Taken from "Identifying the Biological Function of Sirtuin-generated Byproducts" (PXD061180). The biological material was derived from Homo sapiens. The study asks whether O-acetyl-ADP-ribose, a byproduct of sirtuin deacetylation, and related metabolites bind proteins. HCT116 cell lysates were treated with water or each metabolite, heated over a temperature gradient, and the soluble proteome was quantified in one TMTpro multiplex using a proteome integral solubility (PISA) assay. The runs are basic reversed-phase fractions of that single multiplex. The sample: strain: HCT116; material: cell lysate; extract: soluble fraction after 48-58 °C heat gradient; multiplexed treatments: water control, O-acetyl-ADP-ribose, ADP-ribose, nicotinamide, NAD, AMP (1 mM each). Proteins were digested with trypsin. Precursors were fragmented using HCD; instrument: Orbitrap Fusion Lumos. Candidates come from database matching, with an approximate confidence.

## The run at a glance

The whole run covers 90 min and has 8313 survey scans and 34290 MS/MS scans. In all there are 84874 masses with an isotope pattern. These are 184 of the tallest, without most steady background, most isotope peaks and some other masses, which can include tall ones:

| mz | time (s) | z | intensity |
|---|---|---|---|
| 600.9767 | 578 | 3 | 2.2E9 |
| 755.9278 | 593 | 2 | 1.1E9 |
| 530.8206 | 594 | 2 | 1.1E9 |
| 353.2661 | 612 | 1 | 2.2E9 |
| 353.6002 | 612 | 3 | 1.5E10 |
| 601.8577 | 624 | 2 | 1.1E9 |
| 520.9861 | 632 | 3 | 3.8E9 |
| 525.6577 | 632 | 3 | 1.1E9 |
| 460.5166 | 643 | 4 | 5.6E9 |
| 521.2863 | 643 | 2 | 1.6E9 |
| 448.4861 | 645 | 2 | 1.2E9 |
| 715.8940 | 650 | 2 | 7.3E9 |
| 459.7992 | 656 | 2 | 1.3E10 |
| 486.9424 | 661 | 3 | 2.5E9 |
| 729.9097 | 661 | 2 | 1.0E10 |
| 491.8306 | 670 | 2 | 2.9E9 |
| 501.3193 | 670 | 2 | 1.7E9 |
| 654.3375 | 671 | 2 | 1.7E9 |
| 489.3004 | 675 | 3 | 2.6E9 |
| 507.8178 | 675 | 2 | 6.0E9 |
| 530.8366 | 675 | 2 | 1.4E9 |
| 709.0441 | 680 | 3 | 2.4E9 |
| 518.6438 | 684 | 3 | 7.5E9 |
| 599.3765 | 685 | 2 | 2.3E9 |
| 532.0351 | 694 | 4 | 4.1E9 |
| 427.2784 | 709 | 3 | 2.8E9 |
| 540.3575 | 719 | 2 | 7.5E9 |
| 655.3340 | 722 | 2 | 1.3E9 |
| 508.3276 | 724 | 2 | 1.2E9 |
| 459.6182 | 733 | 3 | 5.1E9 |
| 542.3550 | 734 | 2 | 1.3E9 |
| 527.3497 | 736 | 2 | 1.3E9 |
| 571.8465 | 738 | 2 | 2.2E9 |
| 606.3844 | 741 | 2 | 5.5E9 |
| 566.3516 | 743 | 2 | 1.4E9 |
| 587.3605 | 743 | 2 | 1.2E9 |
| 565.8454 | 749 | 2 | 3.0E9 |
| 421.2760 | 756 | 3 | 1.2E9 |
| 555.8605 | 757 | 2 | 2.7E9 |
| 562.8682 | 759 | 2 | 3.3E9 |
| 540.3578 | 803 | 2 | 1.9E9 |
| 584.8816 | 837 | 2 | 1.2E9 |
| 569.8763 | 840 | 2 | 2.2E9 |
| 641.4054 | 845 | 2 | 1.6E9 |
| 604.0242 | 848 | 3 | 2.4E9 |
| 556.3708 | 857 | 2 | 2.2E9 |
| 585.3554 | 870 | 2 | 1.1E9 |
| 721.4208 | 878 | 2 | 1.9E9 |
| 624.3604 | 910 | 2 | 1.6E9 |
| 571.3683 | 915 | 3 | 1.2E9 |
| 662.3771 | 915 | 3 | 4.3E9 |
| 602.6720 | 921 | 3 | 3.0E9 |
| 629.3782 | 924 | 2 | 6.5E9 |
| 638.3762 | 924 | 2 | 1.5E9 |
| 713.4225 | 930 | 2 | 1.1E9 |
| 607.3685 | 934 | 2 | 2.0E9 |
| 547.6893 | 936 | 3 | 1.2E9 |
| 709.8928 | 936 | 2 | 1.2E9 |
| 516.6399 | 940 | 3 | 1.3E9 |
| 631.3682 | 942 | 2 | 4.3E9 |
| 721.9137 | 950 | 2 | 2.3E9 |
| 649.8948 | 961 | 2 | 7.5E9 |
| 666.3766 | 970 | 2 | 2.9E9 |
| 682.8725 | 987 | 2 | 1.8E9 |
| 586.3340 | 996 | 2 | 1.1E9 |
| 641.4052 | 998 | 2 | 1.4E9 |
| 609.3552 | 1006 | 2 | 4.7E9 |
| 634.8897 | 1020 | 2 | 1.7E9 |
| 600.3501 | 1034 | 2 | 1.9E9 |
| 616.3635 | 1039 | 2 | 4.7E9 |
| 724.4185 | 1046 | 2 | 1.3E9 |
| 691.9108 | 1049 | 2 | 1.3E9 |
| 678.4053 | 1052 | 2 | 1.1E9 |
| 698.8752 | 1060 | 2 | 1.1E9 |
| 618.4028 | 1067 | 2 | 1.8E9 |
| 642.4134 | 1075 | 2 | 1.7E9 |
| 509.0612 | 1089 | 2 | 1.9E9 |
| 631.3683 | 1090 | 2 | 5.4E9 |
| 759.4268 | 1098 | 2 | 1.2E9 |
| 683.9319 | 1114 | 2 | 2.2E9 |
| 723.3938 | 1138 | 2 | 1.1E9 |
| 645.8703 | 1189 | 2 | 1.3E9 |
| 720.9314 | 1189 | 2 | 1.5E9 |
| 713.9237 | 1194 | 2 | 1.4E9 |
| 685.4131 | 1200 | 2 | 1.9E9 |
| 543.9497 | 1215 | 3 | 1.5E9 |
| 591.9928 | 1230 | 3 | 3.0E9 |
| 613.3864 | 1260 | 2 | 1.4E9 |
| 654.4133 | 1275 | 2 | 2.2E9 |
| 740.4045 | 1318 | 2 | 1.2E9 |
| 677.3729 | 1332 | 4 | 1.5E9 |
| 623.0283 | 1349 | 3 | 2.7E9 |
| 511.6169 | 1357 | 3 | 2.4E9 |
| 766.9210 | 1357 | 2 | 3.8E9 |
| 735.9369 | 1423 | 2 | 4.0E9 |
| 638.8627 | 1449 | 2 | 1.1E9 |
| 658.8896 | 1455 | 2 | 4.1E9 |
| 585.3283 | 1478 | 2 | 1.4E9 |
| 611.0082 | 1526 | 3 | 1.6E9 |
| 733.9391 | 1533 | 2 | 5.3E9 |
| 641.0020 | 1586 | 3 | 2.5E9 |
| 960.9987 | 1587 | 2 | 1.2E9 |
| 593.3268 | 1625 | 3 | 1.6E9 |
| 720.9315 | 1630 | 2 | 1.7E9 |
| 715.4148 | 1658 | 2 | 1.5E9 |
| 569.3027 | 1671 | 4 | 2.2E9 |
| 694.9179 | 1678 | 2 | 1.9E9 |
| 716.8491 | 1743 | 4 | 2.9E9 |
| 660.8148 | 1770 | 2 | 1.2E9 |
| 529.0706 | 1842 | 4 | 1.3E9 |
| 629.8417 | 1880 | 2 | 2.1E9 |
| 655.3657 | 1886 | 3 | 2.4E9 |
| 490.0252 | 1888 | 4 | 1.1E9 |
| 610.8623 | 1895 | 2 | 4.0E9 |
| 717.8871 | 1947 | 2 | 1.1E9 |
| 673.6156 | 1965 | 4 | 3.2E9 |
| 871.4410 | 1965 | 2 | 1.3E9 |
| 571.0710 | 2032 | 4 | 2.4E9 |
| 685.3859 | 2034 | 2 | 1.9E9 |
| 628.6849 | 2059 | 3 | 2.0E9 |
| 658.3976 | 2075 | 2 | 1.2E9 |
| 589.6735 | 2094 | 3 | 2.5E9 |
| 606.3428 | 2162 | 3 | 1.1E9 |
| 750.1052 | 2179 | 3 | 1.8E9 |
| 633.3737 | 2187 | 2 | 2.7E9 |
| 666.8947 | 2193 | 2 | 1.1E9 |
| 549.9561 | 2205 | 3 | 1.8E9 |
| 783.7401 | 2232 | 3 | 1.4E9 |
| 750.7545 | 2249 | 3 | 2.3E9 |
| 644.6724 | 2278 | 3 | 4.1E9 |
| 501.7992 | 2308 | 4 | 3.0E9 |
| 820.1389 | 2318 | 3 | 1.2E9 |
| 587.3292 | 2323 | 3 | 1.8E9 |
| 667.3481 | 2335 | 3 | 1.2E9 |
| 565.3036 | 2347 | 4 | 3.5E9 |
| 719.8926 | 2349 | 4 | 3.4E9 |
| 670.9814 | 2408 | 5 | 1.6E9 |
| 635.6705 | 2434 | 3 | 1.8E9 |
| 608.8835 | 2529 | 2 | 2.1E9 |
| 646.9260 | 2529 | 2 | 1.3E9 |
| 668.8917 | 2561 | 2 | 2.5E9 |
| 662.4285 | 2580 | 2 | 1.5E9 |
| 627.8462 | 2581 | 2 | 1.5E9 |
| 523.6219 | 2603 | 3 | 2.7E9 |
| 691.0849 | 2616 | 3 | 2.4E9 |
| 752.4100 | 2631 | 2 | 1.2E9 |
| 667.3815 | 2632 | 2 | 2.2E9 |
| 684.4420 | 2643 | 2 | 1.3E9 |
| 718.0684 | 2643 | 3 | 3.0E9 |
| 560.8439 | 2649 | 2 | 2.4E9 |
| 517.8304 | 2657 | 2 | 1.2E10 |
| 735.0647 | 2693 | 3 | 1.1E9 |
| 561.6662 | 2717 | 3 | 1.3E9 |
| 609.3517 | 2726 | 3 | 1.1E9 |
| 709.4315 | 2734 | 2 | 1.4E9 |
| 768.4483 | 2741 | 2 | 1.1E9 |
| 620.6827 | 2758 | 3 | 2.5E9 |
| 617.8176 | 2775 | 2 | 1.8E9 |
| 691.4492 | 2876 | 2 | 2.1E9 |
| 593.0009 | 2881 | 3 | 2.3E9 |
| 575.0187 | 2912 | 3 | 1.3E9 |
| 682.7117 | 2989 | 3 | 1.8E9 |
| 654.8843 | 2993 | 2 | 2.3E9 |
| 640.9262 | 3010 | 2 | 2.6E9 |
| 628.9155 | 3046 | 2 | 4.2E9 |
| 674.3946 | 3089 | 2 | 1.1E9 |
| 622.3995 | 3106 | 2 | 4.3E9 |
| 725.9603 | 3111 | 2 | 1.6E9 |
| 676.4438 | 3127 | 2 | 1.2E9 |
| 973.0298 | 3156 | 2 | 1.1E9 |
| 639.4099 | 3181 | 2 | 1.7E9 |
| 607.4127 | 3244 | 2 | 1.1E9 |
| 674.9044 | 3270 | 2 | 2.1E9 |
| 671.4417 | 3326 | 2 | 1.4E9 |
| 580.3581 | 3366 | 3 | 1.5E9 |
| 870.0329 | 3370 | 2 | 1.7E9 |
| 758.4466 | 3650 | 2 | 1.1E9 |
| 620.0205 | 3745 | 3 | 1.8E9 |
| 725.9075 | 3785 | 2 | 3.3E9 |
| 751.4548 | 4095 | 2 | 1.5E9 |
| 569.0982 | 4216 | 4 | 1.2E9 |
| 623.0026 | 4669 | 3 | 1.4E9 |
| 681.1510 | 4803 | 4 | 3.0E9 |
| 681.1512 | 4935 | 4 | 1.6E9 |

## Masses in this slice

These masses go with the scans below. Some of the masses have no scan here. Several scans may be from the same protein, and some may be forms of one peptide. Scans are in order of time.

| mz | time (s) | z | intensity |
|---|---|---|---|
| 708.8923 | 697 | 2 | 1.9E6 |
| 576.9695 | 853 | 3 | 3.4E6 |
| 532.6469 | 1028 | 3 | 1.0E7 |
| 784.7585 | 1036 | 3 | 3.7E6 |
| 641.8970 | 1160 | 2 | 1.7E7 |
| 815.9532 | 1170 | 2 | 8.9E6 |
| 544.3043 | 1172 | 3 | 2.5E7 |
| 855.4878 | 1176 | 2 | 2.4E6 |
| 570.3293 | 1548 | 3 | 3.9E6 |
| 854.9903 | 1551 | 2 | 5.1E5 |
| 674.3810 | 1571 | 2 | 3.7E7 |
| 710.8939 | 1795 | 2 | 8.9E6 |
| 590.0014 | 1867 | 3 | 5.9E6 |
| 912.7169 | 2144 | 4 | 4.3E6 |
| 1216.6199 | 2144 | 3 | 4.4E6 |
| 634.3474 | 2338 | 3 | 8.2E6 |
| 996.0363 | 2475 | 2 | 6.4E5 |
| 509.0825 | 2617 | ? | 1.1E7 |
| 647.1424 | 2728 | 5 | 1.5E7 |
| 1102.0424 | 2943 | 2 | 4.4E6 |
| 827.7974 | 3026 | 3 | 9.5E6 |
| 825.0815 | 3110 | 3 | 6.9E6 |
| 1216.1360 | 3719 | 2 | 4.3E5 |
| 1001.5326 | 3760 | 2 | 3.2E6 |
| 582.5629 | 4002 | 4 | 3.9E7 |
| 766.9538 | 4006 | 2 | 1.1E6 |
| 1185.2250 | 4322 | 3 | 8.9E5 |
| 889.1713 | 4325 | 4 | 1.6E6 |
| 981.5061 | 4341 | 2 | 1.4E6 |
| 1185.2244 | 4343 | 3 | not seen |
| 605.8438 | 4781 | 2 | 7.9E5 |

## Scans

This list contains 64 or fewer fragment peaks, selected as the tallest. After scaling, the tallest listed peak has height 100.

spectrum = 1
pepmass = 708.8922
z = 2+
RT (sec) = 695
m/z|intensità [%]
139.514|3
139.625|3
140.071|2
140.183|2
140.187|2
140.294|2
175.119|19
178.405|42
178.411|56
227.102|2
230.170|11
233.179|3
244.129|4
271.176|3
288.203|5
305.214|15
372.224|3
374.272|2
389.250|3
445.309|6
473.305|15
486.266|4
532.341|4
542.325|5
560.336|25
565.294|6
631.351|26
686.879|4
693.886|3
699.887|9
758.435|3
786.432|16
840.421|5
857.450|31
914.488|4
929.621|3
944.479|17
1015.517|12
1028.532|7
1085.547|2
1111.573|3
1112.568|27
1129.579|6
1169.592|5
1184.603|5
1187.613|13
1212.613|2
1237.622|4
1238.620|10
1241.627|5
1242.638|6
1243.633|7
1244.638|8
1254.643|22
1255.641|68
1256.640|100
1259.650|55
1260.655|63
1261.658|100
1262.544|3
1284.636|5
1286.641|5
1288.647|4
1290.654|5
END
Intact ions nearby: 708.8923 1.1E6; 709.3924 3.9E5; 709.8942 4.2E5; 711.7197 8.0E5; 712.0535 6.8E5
Candidate: [TMTpro]-PASPEAGNTLR
Posterior probability: 0.99
Alternatives: none
Source protein: Anaphase-promoting complex subunit 2 (ANAPC2, Q9UJX6)
Annotation: y1 (175.119), y2-NH3 (271.176), y2 (288.203), tag ion (305.214), y3-NH3 (372.224), a1 (374.272), y3 (389.250), a2 (445.309), b2 (473.305), y4-NH3 (486.266), a3 (532.341), b3-H2O (542.325), b3 (560.336), y6 (631.351), parent-H2O++ (699.887), a5 (758.435), b5 (786.432), y8-NH3 (840.421), y8 (857.450), b7 (914.488), y9 (944.479), y10 (1015.517), b8 (1028.532), b9-H2O (1111.573), b9 (1129.579)

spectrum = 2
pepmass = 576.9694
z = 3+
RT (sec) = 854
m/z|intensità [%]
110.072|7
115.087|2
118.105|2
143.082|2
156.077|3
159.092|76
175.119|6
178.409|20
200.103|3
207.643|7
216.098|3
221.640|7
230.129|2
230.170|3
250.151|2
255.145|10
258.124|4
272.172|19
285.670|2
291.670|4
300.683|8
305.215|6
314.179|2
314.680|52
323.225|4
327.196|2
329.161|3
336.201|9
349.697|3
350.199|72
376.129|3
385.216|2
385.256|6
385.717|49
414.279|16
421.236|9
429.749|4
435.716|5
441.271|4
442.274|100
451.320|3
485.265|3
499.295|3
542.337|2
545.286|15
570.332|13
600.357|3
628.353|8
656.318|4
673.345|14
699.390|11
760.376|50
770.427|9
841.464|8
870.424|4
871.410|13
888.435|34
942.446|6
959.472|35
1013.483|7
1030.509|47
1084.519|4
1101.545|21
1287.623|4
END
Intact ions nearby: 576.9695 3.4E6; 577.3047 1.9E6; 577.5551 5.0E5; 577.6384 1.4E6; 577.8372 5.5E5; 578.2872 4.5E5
Candidate: [TMTpro]-HWAAAQSQC[Carbamidomethyl]LPR
Posterior probability: 0.99
Alternatives: none
Source protein: GDH/6PGL endoplasmic bifunctional protein (H6PD, O95479)
Annotation: Imm-H (110.072), int(AA-CO) (115.087), int(AA) (143.082), Imm-W (159.092), y1 (175.119), int(AQ) (200.103), int(QS) (216.098), b1++ (221.640), int(WA-CO) (230.129), y2-NH3 (255.145), int(WA) (258.124), y2 (272.172), tag ion (305.215), b2++ (314.680), int(WAA) (329.161), b3++ (350.199), int(SQC[Carbamidomethyl]) (376.129), y3 (385.256), b4++ (385.717), a1 (414.279), b5++ (421.236), y7-H2O++ (435.716), b1 (442.274), b6++ (485.265), y4 (545.286), a2 (600.357), b2 (628.353), y5-NH3 (656.318), y5 (673.345), b3 (699.390), y6 (760.376), b4 (770.427), b5 (841.464), y7-H2O (870.424), y7-NH3 (871.410), y7 (888.435), y8-NH3 (942.446), y8 (959.472), y9-NH3 (1013.483), y9 (1030.509), y10-NH3 (1084.519), y10 (1101.545), y11 (1287.623)

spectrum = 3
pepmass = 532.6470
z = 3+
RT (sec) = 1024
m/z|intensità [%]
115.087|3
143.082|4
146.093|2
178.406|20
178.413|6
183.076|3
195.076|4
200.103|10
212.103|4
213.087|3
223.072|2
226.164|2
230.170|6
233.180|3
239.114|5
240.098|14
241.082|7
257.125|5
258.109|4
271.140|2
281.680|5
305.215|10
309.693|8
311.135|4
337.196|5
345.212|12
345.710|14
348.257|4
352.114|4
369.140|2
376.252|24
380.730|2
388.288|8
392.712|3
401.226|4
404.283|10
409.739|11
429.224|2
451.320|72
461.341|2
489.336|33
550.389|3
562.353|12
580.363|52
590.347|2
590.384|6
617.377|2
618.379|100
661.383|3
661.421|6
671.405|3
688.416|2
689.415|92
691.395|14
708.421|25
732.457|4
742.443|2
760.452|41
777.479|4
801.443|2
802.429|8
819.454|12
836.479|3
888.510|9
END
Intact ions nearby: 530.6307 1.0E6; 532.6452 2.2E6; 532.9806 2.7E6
Candidate: [TMTpro]-ALEAAQQEK[TMTpro]
Posterior probability: 0.99
Alternatives: none
Source protein: TBC1 domain family member 2A (TBC1D2, Q9BYX2)
Annotation: int(AA-CO) (115.087), int(AA) (143.082), int(AQ) (200.103), y1++ (226.164), int(QE-H2O) (240.098), int(QQ) (257.125), int(QE) (258.109), int(AAQ) (271.140), y2-H2O++ (281.680), tag ion (305.215), y3-H2O++ (345.710), a1 (348.257), b1 (376.252), y4-H2O++ (409.739), y1 (451.320), a2 (461.341), b2 (489.336), y2-H2O (562.353), y2 (580.363), a3 (590.384), b3 (618.379), a4 (661.421), b4-H2O (671.405), b4 (689.415), y3-NH3 (691.395), y3 (708.421), a5 (732.457), b5-H2O (742.443), b5 (760.452), y4-NH3 (819.454), y4 (836.479), b6 (888.510)

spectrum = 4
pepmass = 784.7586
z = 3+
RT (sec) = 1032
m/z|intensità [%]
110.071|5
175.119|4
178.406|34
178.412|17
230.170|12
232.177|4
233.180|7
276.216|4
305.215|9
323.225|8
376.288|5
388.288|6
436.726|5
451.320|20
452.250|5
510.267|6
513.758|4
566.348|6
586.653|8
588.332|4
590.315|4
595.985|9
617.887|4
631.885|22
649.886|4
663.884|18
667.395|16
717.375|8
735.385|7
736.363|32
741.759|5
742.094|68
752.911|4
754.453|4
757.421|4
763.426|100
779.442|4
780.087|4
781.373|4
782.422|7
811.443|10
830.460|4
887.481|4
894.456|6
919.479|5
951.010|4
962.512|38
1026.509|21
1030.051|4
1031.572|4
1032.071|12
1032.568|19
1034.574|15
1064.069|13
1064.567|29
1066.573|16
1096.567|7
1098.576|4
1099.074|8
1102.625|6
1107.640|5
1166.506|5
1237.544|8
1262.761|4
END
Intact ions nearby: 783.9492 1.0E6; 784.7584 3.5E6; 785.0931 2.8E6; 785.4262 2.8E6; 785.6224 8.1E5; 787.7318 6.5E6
Candidate: [TMTpro]-M[Oxidation]AEELK[TMTpro]PM[Oxidation]DTDK[TMTpro]
Posterior probability: 0.90
Alternatives: none
Source protein: Protein O-GlcNAcase (OGA, O60502)
Annotation: tag ion (305.215), y1 (451.320), b1 (452.250), y6++ (513.758), y2 (566.348), b3-CH4SO (588.332), b6++ (663.884), y3 (667.395), b4-CH4SO (717.375), parent-CH4SO+++ (763.426), b4 (781.373), y4 (782.422), b5-CH4SO (830.460), b5 (894.456), y11++ (951.010), y6-CH4SO (962.512), y6 (1026.509), b6-CH4SO (1262.761)

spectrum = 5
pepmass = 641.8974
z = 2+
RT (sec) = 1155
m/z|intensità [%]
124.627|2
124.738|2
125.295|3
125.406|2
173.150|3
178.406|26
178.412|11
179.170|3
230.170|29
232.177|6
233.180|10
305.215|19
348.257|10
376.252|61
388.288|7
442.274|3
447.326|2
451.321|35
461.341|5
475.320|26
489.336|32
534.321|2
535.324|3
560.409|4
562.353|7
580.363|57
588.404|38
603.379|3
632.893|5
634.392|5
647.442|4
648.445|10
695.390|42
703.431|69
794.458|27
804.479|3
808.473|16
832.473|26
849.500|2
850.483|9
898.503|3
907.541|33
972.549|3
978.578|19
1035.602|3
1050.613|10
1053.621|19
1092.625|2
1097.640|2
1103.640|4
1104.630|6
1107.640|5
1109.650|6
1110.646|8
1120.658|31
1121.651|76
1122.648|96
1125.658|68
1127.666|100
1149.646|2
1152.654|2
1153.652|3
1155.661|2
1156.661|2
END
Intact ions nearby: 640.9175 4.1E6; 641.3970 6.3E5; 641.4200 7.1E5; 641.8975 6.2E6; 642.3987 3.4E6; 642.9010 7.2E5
Candidate: no reliable match

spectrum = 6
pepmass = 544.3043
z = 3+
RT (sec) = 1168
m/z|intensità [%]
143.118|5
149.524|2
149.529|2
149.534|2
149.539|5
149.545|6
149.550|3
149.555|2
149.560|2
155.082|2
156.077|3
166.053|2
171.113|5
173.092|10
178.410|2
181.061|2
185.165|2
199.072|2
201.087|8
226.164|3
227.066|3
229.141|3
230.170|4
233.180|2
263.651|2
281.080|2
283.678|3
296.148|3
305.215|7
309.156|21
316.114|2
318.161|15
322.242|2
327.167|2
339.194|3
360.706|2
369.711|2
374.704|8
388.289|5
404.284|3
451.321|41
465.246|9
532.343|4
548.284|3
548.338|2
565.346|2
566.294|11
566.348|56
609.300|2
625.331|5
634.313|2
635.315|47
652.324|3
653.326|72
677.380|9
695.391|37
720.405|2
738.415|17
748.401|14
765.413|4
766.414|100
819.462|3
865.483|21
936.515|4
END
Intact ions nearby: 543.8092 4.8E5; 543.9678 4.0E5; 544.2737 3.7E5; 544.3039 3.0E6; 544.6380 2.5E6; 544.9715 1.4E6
Candidate: [TMTpro]-C[Carbamidomethyl]TSIVAEDK[TMTpro]
Posterior probability: 0.99
Alternatives: none
Source protein: Acid ceramidase (ASAH1, Q13510)
Annotation: int(VA-CO) (143.118), int(VA) (171.113), int(AE-CO) (173.092), int(AE) (201.087), y1++ (226.164), y2++ (283.678), tag ion (305.215), int(AED) (316.114), y3-H2O++ (339.194), y1 (451.321), b1 (465.246), b2-H2O (548.284), y2-H2O (548.338), b2 (566.294), y2 (566.348), a3 (625.331), b3-H2O (635.315), b3 (653.326), y3-H2O (677.380), y3 (695.391), a4 (738.415), b4-H2O (748.401), b4 (766.414), b5 (865.483), b6 (936.515)

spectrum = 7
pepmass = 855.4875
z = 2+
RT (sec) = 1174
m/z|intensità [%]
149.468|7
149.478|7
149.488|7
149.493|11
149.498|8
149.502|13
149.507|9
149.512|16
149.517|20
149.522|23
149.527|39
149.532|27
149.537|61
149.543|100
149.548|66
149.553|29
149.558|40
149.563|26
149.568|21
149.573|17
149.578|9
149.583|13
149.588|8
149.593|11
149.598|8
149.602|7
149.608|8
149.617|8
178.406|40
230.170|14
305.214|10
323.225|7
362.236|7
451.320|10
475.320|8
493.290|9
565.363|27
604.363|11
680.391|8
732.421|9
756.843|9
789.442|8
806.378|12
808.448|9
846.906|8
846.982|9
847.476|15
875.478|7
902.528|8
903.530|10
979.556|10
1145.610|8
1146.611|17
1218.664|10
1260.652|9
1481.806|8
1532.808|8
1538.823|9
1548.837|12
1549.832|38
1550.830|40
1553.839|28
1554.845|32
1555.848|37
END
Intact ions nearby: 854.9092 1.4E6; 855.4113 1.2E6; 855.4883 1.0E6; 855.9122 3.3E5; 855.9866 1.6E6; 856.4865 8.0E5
Candidate: [TMTpro]-GLEQGIQDNK[TMTpro]
Posterior probability: 0.90
Alternatives: none
Source protein: Alpha-mannosidase 2 (MAN2A1, Q16706)
Annotation: tag ion (305.214), b1 (362.236), y1 (451.320), b2 (475.320), y2 (565.363), b3 (604.363), y3 (680.391), b4 (732.421), b5 (789.442), y4 (808.448), parent-NH3++ (846.982), parent-NH3++ M+1 (847.476), b6 (902.528), y5-H2O (903.530), b8 (1145.610)

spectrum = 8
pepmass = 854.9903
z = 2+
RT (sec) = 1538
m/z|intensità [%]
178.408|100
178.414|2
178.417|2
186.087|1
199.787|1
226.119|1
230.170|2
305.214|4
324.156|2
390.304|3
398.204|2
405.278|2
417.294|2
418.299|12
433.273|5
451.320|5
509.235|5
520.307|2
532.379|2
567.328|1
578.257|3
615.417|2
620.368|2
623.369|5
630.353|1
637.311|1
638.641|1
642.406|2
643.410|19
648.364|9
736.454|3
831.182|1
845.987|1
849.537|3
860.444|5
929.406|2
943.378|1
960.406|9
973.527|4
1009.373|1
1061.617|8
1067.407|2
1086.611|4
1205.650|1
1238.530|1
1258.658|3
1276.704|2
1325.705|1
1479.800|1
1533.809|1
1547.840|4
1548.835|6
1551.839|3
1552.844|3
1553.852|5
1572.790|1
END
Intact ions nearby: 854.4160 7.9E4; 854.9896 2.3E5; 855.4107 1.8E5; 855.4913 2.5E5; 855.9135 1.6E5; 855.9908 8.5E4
Candidate: [TMTpro]-QSQPDLIGDK[TMTpro]
Posterior probability: 0.99
Alternatives: none
Source protein: Protein O-GlcNAcase (OGA, O60502)
Annotation: tag ion (305.214), a1 (405.278), b1 (433.273), y1 (451.320), b2 (520.307), a3 (620.368), y3 (623.369), b3-H2O (630.353), b3 (648.364), y4 (736.454), parent-H2O++ (845.987), y5 (849.537), b5 (860.444), b6 (973.527), y7 (1061.617), b7 (1086.611), b9 (1258.658), y9 (1276.704)

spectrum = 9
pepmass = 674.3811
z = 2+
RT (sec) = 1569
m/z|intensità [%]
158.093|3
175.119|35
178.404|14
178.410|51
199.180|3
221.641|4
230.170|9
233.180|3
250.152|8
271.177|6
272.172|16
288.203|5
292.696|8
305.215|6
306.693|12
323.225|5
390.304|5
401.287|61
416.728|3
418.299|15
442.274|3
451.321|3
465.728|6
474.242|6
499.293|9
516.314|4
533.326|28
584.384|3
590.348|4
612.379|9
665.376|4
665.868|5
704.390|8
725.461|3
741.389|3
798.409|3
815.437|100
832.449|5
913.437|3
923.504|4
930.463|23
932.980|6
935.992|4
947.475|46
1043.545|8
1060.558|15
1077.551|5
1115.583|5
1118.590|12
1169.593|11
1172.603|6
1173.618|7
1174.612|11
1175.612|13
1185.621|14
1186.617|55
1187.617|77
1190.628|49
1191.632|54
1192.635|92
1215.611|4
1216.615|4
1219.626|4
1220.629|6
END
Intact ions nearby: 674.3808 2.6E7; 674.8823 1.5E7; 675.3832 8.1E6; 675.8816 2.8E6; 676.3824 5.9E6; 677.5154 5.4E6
Candidate: [TMTpro]-LDGNQDLIR
Posterior probability: 0.99
Alternatives: none
Source protein: Isocitrate dehydrogenase [NADP], mitochondrial (IDH2, P48735)
Annotation: y1-NH3 (158.093), y1 (175.119), y2-NH3 (271.177), y2 (288.203), tag ion (305.215), a1 (390.304), y3 (401.287), b1 (418.299), y4 (516.314), b2 (533.326), b3 (590.348), parent-H2O++ (665.376), parent-NH3++ (665.868), b4 (704.390), y6-NH3 (741.389), y7-NH3 (798.409), y7 (815.437), b5 (832.449), y8-NH3 (913.437), y8 (930.463), b6 (947.475), b7 (1060.558)

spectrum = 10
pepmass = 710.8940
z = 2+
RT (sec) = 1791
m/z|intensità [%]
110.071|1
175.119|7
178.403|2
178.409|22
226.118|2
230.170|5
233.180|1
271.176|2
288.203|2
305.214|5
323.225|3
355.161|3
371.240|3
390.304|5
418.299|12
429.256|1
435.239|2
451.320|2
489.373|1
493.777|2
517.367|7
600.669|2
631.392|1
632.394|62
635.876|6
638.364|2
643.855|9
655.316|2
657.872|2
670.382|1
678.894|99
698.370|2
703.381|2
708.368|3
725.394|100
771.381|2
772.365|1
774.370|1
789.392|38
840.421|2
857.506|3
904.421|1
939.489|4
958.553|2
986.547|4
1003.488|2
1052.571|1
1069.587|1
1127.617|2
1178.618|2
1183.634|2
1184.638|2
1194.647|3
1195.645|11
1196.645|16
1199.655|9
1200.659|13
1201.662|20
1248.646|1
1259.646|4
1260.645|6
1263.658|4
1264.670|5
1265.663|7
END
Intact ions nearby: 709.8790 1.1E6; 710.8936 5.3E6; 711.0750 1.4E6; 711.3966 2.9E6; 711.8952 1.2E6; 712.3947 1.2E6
Candidate: [TMTpro]-LVDPQEM[Oxidation]LR
Posterior probability: 0.99
Alternatives: none
Source protein: NADPH:adrenodoxin oxidoreductase, mitochondrial (FDXR, P22570)
Annotation: y1 (175.119), y2-NH3 (271.176), y2 (288.203), tag ion (305.214), int(PQE) (355.161), y3-CH4SO (371.240), a1 (390.304), b1 (418.299), y3 (435.239), a2 (489.373), b2 (517.367), b3 (632.394), parent-CH4SO++ (678.894), y6-CH4SO (725.394), y6-H2O (771.381), y6-NH3 (772.365), y6 (789.392), y7-CH4SO (840.421), b5 (857.506), y7 (904.421), y8-CH4SO (939.489), a6 (958.553), b6 (986.547), y8 (1003.488), b7-CH4SO (1069.587)

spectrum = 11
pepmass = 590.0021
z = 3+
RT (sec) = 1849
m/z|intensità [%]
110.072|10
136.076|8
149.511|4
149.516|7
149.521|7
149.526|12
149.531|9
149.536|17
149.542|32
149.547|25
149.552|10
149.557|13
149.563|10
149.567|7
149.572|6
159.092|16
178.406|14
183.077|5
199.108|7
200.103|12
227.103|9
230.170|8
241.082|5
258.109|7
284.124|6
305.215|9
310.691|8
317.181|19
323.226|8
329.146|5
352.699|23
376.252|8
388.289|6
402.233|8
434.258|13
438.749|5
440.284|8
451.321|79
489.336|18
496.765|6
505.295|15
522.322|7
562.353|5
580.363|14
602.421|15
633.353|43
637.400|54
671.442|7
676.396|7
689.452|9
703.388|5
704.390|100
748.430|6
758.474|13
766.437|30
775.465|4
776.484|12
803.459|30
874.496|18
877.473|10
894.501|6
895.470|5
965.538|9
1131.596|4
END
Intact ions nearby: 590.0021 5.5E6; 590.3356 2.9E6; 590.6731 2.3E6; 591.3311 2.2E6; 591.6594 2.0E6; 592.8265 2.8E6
Candidate: [TMTpro]-EAQAVAQEWK[TMTpro]
Posterior probability: 0.99
Alternatives: none
Source protein: GTP-binding protein Di-Ras1 (DIRAS1, O95057)
Annotation: Imm-W (159.092), int(AQ) (200.103), int(QE) (258.109), tag ion (305.215), y2-NH3++ (310.691), int(AQE) (329.146), b1 (434.258), y4-H2O++ (438.749), y1 (451.321), b2 (505.295), b3 (633.353), y2 (637.400), a4 (676.396), b4 (704.390), y3-H2O (748.430), y3 (766.437), a5 (775.465), b5 (803.459), b6 (874.496), y4-NH3 (877.473), y4 (894.501), y5 (965.538), b8 (1131.596)

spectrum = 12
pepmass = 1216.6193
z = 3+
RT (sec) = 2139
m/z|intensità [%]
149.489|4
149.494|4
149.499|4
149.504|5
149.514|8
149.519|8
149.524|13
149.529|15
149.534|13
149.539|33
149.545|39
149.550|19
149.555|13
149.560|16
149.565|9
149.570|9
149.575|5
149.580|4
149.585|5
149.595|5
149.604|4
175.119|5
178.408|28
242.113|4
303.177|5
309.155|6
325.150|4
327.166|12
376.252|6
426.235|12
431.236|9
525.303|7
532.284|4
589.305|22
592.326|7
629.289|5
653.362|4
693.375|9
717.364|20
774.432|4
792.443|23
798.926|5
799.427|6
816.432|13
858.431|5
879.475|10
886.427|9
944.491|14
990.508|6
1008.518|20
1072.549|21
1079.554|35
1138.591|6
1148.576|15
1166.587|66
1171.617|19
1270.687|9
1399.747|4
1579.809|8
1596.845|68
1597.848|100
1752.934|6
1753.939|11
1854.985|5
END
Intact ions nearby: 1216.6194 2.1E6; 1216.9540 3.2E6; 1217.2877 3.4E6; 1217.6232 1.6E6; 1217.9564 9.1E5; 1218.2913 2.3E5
Candidate: [TMTpro]-ASETVSEASPGSTASQTGVPTQVVQQVQGTQQR
Posterior probability: 0.99
Alternatives: none
Source protein: MHC class II regulatory factor RFX1 (RFX1, P22670)
Annotation: y1 (175.119), int(SPG) (242.113), y2 (303.177), int(PTQ-H2O) (309.155), int(PTQ) (327.166), b1 (376.252), int(VPTQ) (426.235), y3 (431.236), int(PTQVV) (525.303), y4 (532.284), y5 (589.305), b3 (592.326), int(PTQVVQ) (653.362), b4 (693.375), y6 (717.364), b5-H2O (774.432), b5 (792.443), y14++ (798.926), y14++ M+1 (799.427), y7 (816.432), b6 (879.475), y8 (944.491), b7-H2O (990.508), b7 (1008.518), y9 (1072.549), b8 (1079.554), a9 (1138.591), b9-H2O (1148.576), b9 (1166.587), y10 (1171.617), y11 (1270.687), y14-NH3 (1579.809), y14 (1596.845), y14 M+1 (1597.848), y16 (1752.934), y16 M+1 (1753.939)

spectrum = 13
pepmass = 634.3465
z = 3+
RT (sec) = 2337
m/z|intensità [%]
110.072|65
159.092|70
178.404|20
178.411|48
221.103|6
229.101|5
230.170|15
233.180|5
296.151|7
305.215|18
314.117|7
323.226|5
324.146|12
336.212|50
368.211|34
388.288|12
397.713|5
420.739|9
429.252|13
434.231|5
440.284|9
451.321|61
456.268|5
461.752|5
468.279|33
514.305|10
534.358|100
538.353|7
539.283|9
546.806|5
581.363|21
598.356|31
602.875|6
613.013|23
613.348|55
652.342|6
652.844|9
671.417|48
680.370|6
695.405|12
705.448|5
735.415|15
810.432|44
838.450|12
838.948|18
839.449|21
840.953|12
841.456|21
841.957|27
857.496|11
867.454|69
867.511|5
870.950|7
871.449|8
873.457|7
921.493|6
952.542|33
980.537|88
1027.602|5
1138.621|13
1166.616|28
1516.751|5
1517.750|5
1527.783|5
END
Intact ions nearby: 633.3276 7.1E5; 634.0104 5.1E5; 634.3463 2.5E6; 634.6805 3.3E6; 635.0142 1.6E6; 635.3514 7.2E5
Candidate: [TMTpro]-YLNDGLWHM[Oxidation]K[TMTpro]
Posterior probability: 0.99
Alternatives: none
Source protein: Malignant T-cell-amplified sequence 1 (MCTS1, Q9ULC4) (or a close relative)
Annotation: Imm-H (110.072), Imm-W (159.092), int(WH-CO) (296.151), tag ion (305.215), int(WH) (324.146), y3-CH4SO++ (336.212), y3++ (368.211), a1 (440.284), y1 (451.321), b1 (468.279), y2-CH4SO (534.358), b2 (581.363), y2 (598.356), parent-CH4SO+++ (613.013), b8++ (652.342), b8++ M+1 (652.844), y3-CH4SO (671.417), b3 (695.405), y3 (735.415), b4 (810.432), y4-CH4SO (857.496), b5 (867.454), y4 (921.493), a6 (952.542), b6 (980.537), y6-CH4SO (1027.602), a7 (1138.621), b7 (1166.616)

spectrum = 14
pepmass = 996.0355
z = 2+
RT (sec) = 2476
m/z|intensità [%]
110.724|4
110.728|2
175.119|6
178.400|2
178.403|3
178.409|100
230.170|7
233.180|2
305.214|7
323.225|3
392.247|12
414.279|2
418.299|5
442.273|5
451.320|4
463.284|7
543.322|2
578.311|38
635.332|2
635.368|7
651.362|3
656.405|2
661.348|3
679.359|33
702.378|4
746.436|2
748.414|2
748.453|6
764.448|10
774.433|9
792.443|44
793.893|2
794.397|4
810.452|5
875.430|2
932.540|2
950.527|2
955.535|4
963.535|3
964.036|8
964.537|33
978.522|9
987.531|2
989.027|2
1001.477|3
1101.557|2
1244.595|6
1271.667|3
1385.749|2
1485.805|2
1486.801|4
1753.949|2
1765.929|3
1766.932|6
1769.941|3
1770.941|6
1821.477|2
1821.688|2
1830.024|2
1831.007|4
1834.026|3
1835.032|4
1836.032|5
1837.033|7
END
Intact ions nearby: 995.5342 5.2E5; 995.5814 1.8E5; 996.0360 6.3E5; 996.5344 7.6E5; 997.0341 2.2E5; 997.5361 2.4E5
Candidate: [TMTpro]-HTLGLVTM[Oxidation]DVELADR isolated at M+1
Posterior probability: 0.40
Alternatives: none
Source protein: Anaphase-promoting complex subunit 2 (ANAPC2, Q9UJX6), if the peptide is right
Annotation: y1 (175.119), tag ion (305.214), a1 (414.279), b1 (442.273), b2 (543.322), b3 (656.405), y6 (702.378), parent-CH4SO++ (963.535), parent-CH4SO++ M+1 (964.036)

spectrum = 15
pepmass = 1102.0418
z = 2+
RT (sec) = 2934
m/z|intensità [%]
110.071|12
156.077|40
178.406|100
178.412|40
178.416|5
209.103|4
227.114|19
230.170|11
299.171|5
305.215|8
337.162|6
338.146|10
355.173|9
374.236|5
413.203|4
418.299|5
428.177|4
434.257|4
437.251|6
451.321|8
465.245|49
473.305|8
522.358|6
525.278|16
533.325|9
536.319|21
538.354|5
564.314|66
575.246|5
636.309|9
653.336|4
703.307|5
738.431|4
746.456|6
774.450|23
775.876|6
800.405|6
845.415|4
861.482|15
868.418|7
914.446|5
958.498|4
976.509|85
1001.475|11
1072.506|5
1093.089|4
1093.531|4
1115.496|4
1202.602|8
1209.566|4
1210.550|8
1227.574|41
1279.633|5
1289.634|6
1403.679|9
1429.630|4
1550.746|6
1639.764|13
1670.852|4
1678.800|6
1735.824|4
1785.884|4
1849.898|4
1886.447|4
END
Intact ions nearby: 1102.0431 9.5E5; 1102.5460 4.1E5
Candidate: [TMTpro]-C[Carbamidomethyl]VPLSDPESNFQGLQAH
Posterior probability: 0.99
Alternatives: none
Source protein: GDH/6PGL endoplasmic bifunctional protein (H6PD, O95479)
Annotation: Imm-H (110.071), y1 (156.077), y2-H2O (209.103), y2 (227.114), int(QGL) (299.171), tag ion (305.215), y3-H2O (337.162), y3-NH3 (338.146), y3 (355.173), int(PLSD) (413.203), int(PESN) (428.177), a1 (437.251), b1 (465.245), y5 (525.278), a2 (536.319), b2 (564.314), int(PESNF) (575.246), y6-NH3 (636.309), y6 (653.336), int(PESNFQ) (703.307), a4 (746.456), b4 (774.450), y7 (800.405), b5 (861.482), y8 (914.446), b6-H2O (958.498), b6 (976.509), y9 (1001.475), parent-NH3++ (1093.531), b8 (1202.602), y11-H2O (1209.566), y11-NH3 (1210.550), y11 (1227.574), b9 (1289.634), b10 (1403.679), y13 (1429.630), b11 (1550.746), y15 (1639.764), b12 (1678.800), b13 (1735.824)

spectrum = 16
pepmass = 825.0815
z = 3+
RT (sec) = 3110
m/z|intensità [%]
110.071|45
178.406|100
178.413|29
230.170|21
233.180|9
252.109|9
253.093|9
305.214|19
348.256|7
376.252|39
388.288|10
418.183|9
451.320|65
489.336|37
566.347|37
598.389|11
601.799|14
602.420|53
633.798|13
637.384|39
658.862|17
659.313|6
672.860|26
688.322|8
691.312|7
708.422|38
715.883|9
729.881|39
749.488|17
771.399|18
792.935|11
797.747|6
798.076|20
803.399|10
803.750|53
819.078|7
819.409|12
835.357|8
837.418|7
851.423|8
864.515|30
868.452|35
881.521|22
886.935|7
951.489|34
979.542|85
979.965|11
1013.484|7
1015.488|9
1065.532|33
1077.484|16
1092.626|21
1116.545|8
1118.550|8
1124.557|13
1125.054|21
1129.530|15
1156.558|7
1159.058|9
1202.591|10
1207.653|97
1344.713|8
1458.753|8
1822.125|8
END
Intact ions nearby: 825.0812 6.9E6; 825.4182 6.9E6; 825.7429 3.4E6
Candidate: [TMTpro]-ALLFDDIDHNM[Oxidation]C[Carbamidomethyl]AADK[TMTpro]
Posterior probability: 0.99
Alternatives: none
Source protein: Protein O-GlcNAcase (OGA, O60502)
Annotation: Imm-H (110.071), int(HN) (252.109), int(DH) (253.093), tag ion (305.214), a1 (348.256), b1 (376.252), y1 (451.320), b2 (489.336), y2 (566.347), y8-CH4SO++ (601.799), b3 (602.420), y8++ (633.798), y3 (637.384), y9-CH4SO++ (659.313), b9++ (672.860), y9++ (691.312), y4 (708.422), b10++ (729.881), b4 (749.488), b11++ (803.399), parent-CH4SO+++ (803.750), parent-H2O+++ (819.078), parent-NH3+++ (819.409), y5-NH3 (851.423), b5 (864.515), y5 (868.452), y6-CH4SO (951.489), b6 (979.542), y6 (1015.488), y7-CH4SO (1065.532), b7 (1092.626), y7 (1129.530), y8-CH4SO (1202.591), b8 (1207.653), b9 (1344.713), b10 (1458.753)

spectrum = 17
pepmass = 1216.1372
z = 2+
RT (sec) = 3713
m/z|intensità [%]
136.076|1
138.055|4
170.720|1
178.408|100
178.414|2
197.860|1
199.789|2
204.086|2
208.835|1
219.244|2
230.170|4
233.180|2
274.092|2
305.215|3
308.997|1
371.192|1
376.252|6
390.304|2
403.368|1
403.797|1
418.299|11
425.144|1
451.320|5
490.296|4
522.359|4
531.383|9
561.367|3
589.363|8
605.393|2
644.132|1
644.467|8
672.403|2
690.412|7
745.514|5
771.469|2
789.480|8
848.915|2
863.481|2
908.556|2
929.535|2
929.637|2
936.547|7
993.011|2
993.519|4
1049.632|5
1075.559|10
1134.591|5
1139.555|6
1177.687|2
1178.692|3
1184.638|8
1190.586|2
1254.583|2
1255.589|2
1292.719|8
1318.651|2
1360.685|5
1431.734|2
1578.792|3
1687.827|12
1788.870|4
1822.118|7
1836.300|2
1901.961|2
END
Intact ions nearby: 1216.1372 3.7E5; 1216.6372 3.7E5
Candidate: [TMTpro]-ANVTVFLQDPDEEM[Oxidation]AK[TMTpro]
Posterior probability: 0.99
Alternatives: none
Source protein: G1/S-specific cyclin-E1 (CCNE1, P24864)
Annotation: tag ion (305.215), b1 (376.252), y1 (451.320), b2 (490.296), y2 (522.359), a3 (561.367), b3 (589.363), y3-CH4SO (605.393), b4-H2O (672.403), b4 (690.412), b5-H2O (771.469), b5 (789.480), y5-CH4SO (863.481), a6 (908.556), b6 (936.547), b7 (1049.632), y7-CH4SO (1075.559), y7 (1139.555), b8 (1177.687), b8 M+1 (1178.692), y8-CH4SO (1190.586), y8 (1254.583), y8 M+1 (1255.589), b9 (1292.719), y9-CH4SO (1318.651), y10-CH4SO (1431.734), y11-CH4SO (1578.792)

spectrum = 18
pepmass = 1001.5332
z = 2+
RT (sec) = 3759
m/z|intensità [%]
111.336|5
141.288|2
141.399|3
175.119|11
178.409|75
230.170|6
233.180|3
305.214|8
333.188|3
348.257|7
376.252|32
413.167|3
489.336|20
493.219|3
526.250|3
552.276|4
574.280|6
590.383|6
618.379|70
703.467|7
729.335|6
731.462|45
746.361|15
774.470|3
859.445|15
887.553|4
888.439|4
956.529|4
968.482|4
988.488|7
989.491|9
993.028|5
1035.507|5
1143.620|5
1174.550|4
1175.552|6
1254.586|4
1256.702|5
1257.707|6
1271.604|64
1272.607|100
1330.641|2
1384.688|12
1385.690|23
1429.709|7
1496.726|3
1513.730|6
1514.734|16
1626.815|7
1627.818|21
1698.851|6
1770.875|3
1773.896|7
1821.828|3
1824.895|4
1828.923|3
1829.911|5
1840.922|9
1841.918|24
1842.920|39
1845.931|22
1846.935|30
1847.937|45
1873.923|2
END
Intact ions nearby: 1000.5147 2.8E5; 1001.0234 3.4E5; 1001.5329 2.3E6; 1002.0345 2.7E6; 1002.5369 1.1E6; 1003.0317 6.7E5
Candidate: [TMTpro]-ALEIPGEELPGVC[Carbamidomethyl]SAR
Posterior probability: 0.99
Alternatives: none
Source protein: NADPH:adrenodoxin oxidoreductase, mitochondrial (FDXR, P22570)
Annotation: y1 (175.119), tag ion (305.214), y3 (333.188), a1 (348.257), b1 (376.252), int(PGEE) (413.167), b2 (489.336), y4 (493.219), int(PGEEL) (526.250), y5-H2O (574.280), a3 (590.383), b3 (618.379), a4 (703.467), y7-NH3 (729.335), b4 (731.462), y7 (746.361), y8 (859.445), y9 (988.488), parent-NH3++ (993.028), b8 (1143.620), y11 (1174.550), y11 M+1 (1175.552), y12-NH3 (1254.586), b9 (1256.702), b9 M+1 (1257.707), y12 (1271.604), y13 (1384.688), y14 (1513.730), y15 (1626.815)

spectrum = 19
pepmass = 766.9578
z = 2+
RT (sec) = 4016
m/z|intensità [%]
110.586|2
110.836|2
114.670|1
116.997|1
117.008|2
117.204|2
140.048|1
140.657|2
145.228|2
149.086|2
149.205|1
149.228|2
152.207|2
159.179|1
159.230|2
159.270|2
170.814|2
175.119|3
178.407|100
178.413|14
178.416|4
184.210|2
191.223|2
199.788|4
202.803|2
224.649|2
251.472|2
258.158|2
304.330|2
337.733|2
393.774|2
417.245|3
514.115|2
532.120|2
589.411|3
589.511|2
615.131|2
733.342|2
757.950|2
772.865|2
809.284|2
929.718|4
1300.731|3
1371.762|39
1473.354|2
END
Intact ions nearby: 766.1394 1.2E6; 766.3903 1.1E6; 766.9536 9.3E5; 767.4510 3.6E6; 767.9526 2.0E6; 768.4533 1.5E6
Candidate: no peptide assigned

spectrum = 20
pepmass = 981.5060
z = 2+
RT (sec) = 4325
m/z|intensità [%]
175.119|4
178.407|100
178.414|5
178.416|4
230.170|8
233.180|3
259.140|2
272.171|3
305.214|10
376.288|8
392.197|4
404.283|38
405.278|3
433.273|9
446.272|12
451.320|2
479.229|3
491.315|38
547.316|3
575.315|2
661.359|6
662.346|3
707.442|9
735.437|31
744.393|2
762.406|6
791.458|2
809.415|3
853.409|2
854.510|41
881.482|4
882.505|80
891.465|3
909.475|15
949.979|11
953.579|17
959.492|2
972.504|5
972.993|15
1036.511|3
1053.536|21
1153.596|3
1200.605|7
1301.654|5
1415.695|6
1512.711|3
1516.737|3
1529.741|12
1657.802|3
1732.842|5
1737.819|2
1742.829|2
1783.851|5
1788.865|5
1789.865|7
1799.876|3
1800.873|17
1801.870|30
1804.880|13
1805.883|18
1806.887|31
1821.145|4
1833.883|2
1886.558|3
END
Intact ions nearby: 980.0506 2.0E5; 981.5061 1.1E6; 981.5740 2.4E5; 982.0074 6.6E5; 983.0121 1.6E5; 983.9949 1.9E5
Candidate: [TMTpro]-QNNTFPFFSEGITR
Posterior probability: 0.99
Alternatives: none
Source protein: TBC1 domain family member 2A (TBC1D2, Q9BYX2)
Annotation: y1 (175.119), y2-NH3 (259.140), tag ion (305.214), int(FPF) (392.197), a1 (405.278), b1 (433.273), y4 (446.272), int(PFFS) (479.229), b2 (547.316), y5 (575.315), b3 (661.359), y6 (662.346), b4-H2O (744.393), b4 (762.406), y7 (809.415), a5 (881.482), b5-H2O (891.465), b5 (909.475), parent-H2O++ (972.504), parent-NH3++ (972.993), y9-NH3 (1036.511), y9 (1053.536), b7 (1153.596), y10 (1200.605), y11 (1301.654), y12 (1415.695), y13-NH3 (1512.711), b10 (1516.737), y13 (1529.741)

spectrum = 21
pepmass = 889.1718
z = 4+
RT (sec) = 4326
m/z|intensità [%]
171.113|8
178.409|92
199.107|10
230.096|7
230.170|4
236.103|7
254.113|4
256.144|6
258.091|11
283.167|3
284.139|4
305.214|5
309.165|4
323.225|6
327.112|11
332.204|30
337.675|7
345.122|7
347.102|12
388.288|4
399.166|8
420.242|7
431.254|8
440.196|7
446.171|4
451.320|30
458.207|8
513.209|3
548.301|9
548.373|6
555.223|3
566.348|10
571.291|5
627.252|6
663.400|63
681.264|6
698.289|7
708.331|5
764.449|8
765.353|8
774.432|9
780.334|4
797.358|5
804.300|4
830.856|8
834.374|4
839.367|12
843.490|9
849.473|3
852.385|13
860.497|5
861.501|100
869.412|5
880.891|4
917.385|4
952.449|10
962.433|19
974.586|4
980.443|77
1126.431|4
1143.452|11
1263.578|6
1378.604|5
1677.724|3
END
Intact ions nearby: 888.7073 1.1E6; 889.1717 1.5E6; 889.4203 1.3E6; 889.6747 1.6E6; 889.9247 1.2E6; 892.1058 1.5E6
Candidate: [TMTpro]-DQC[Carbamidomethyl]GSQPWDNNAVC[Carbamidomethyl]ADPC[Carbamidomethyl]SLIPTPDK[TMTpro]
Posterior probability: 0.99
Alternatives: none
Source protein: G1/S-specific cyclin-E1 (CCNE1, P24864)
Annotation: int(AV) (171.113), int(PT) (199.107), int(PC[Carbamidomethyl]-CO) (230.096), int(PW-CO) (256.144), int(PC[Carbamidomethyl]) (258.091), int(PW) (284.139), tag ion (305.214), int(PC[Carbamidomethyl]S-H2O) (327.112), y3++ (332.204), int(PC[Carbamidomethyl]S) (345.122), int(C[Carbamidomethyl]AD) (347.102), int(PWD) (399.166), b1 (420.242), y5++ (431.254), int(VC[Carbamidomethyl]AD) (446.171), y1 (451.320), int(PC[Carbamidomethyl]SL) (458.207), int(PWDN) (513.209), b2 (548.301), y2 (566.348), int(PC[Carbamidomethyl]SLI) (571.291), int(PWDNN) (627.252), y3 (663.400), int(PWDNNA) (698.289), b3 (708.331), y4 (764.449), b4 (765.353), b5-H2O (834.374), y5-H2O (843.490), b5 (852.385), y5 (861.501), a6 (952.449), b6-H2O (962.433), y6 (974.586), b6 (980.443), b8 (1263.578), b9 (1378.604), b12 (1677.724)

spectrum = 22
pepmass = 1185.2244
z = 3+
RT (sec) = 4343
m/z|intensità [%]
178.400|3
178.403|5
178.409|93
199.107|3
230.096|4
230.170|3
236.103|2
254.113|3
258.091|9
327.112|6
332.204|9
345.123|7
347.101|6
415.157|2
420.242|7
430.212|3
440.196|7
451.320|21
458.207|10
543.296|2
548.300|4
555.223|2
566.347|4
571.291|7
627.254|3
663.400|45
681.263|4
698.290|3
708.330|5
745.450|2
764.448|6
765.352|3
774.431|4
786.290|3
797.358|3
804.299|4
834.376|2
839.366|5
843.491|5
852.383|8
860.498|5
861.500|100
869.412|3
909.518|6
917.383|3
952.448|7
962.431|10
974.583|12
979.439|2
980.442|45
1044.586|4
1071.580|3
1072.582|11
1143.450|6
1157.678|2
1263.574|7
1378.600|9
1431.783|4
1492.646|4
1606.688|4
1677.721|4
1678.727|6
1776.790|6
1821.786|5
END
The same neutral mass as scan 21, in a different charge state and at about the same time. Shared peaks include that scan's b12, y1, y2, y3, y3++, y4, y5 and y6.
Candidate: [TMTpro]-DQC[Carbamidomethyl]GSQPWDNNAVC[Carbamidomethyl]ADPC[Carbamidomethyl]SLIPTPDK[TMTpro]
Posterior probability: 0.99
Alternatives: none
Source protein: G1/S-specific cyclin-E1 (CCNE1, P24864)
Annotation: int(PT) (199.107), int(PC[Carbamidomethyl]-CO) (230.096), int(PC[Carbamidomethyl]) (258.091), int(PC[Carbamidomethyl]S-H2O) (327.112), y3++ (332.204), int(PC[Carbamidomethyl]S) (345.123), int(C[Carbamidomethyl]AD) (347.101), int(DNNA) (415.157), b1 (420.242), y1 (451.320), int(PC[Carbamidomethyl]SL) (458.207), b2 (548.300), y2 (566.347), int(PC[Carbamidomethyl]SLI) (571.291), int(PWDNN) (627.254), y3 (663.400), int(PWDNNA) (698.290), b3 (708.330), y4 (764.448), b4 (765.352), b5-H2O (834.376), y5-H2O (843.491), b5 (852.383), y5 (861.500), a6 (952.448), b6-H2O (962.431), y6 (974.583), b6 (980.442), y8-NH3 (1157.678), b8 (1263.574), b9 (1378.600), y10 (1431.783), b10 (1492.646), b11 (1606.688), b12 (1677.721), b12 M+1 (1678.727), b13 (1776.790)

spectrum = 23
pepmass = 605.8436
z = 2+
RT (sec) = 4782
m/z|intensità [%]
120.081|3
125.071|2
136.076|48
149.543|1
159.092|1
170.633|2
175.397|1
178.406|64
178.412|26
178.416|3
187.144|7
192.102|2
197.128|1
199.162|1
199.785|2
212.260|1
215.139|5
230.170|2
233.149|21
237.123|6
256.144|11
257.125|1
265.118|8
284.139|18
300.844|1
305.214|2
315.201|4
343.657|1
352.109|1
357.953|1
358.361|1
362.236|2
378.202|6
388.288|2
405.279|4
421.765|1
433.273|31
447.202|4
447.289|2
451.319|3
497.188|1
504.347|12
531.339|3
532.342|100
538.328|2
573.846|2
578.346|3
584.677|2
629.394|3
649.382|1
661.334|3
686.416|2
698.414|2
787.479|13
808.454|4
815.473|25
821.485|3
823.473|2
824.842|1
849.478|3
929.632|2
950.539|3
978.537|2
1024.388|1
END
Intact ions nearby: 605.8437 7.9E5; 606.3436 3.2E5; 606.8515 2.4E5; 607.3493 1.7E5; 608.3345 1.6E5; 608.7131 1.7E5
Candidate: [TMTpro]-GAVPWYTI
Posterior probability: 0.98
Alternatives: none
Source protein: Acid ceramidase (ASAH1, Q13510)
Annotation: Imm-Y (136.076), Imm-W (159.092), int(VP) (197.128), y2-H2O (215.139), y2 (233.149), int(YT-CO) (237.123), int(PW-CO) (256.144), int(YT) (265.118), int(PW) (284.139), tag ion (305.214), b1 (362.236), y3-H2O (378.202), a2 (405.279), b2 (433.273), int(PWY) (447.202), a3 (504.347), b3 (532.342), b4 (629.394), y5-H2O (661.334), a5 (787.479), b5 (815.473), a6 (950.539), b6 (978.537)

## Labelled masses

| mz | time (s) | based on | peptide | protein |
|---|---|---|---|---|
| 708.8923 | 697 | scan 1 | [TMTpro]-PASPEAGNTLR | ANAPC2 |
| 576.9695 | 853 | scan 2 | [TMTpro]-HWAAAQSQC[Carbamidomethyl]LPR | H6PD |
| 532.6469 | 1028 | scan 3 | [TMTpro]-ALEAAQQEK[TMTpro] | TBC1D2 |
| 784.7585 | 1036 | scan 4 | [TMTpro]-M[Oxidation]AEELK[TMTpro]PM[Oxidation]DTDK[TMTpro] | OGA |
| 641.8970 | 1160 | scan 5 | unknown | - |
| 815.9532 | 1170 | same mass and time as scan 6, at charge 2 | [TMTpro]-C[Carbamidomethyl]TSIVAEDK[TMTpro] | ASAH1 |
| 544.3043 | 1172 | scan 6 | [TMTpro]-C[Carbamidomethyl]TSIVAEDK[TMTpro] | ASAH1 |
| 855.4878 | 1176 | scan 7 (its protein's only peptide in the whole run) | [TMTpro]-GLEQGIQDNK[TMTpro] | MAN2A1 (rests on one peptide) |
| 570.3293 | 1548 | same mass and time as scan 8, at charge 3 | [TMTpro]-QSQPDLIGDK[TMTpro] | OGA |
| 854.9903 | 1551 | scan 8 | [TMTpro]-QSQPDLIGDK[TMTpro] | OGA |
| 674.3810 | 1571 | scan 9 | [TMTpro]-LDGNQDLIR | IDH2 |
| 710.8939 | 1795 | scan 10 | [TMTpro]-LVDPQEM[Oxidation]LR | FDXR |
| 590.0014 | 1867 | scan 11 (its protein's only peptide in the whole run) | [TMTpro]-EAQAVAQEWK[TMTpro] | DIRAS1 (rests on one peptide) |
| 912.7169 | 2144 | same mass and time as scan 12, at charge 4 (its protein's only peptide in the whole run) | [TMTpro]-ASETVSEASPGSTASQTGVPTQVVQQVQGTQQR | RFX1 (rests on one peptide) |
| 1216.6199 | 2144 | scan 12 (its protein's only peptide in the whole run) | [TMTpro]-ASETVSEASPGSTASQTGVPTQVVQQVQGTQQR | RFX1 (rests on one peptide) |
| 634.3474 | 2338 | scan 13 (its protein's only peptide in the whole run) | [TMTpro]-YLNDGLWHM[Oxidation]K[TMTpro] | MCTS1 (or a close relative) (rests on one peptide) |
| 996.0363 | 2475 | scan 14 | [TMTpro]-HTLGLVTM[Oxidation]DVELADR isolated at M+1 (only a guess) | ANAPC2, if the peptide is right |
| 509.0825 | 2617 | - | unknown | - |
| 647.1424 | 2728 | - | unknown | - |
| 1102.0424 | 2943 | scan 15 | [TMTpro]-C[Carbamidomethyl]VPLSDPESNFQGLQAH | H6PD |
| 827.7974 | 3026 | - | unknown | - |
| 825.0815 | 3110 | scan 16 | [TMTpro]-ALLFDDIDHNM[Oxidation]C[Carbamidomethyl]AADK[TMTpro] | OGA |
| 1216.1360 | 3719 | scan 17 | [TMTpro]-ANVTVFLQDPDEEM[Oxidation]AK[TMTpro] | CCNE1 |
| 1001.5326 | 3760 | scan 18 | [TMTpro]-ALEIPGEELPGVC[Carbamidomethyl]SAR | FDXR |
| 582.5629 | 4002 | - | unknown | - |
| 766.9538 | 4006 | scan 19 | unknown | - |
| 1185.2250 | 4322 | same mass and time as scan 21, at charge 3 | [TMTpro]-DQC[Carbamidomethyl]GSQPWDNNAVC[Carbamidomethyl]ADPC[Carbamidomethyl]SLIPTPDK[TMTpro] | CCNE1 |
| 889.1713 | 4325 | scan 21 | [TMTpro]-DQC[Carbamidomethyl]GSQPWDNNAVC[Carbamidomethyl]ADPC[Carbamidomethyl]SLIPTPDK[TMTpro] | CCNE1 |
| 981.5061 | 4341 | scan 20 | [TMTpro]-QNNTFPFFSEGITR | TBC1D2 |
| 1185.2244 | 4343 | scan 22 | [TMTpro]-DQC[Carbamidomethyl]GSQPWDNNAVC[Carbamidomethyl]ADPC[Carbamidomethyl]SLIPTPDK[TMTpro] | CCNE1 |
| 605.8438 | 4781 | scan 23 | [TMTpro]-GAVPWYTI | ASAH1 |

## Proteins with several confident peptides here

- Scans 2 and 15: 2 peptides of GDH/6PGL endoplasmic bifunctional protein (H6PD, O95479). These scans cover residues 385-396 and 623-639 of its 791 residues.
- Scans 3 and 20: 2 peptides of TBC1 domain family member 2A (TBC1D2, Q9BYX2). These scans cover residues 287-300 and 335-343 of its 928 residues.
- Scans 4, 8 and 16: 3 peptides of Protein O-GlcNAcase (OGA, O60502). These scans cover residues 170-185, 492-503 and 745-754 of its 916 residues.
- Scans 6 and 23: 2 peptides of Acid ceramidase (ASAH1, Q13510). These scans cover residues 45-52 and 143-151 of its 395 residues.
- Scans 10 and 18: 2 peptides of NADPH:adrenodoxin oxidoreductase, mitochondrial (FDXR, P22570). These scans cover residues 140-155 and 479-487 of its 491 residues.
- Scans 17, 21 and 22: 2 peptides of G1/S-specific cyclin-E1 (CCNE1, P24864). These scans cover residues 33-48 and 55-80 of its 410 residues.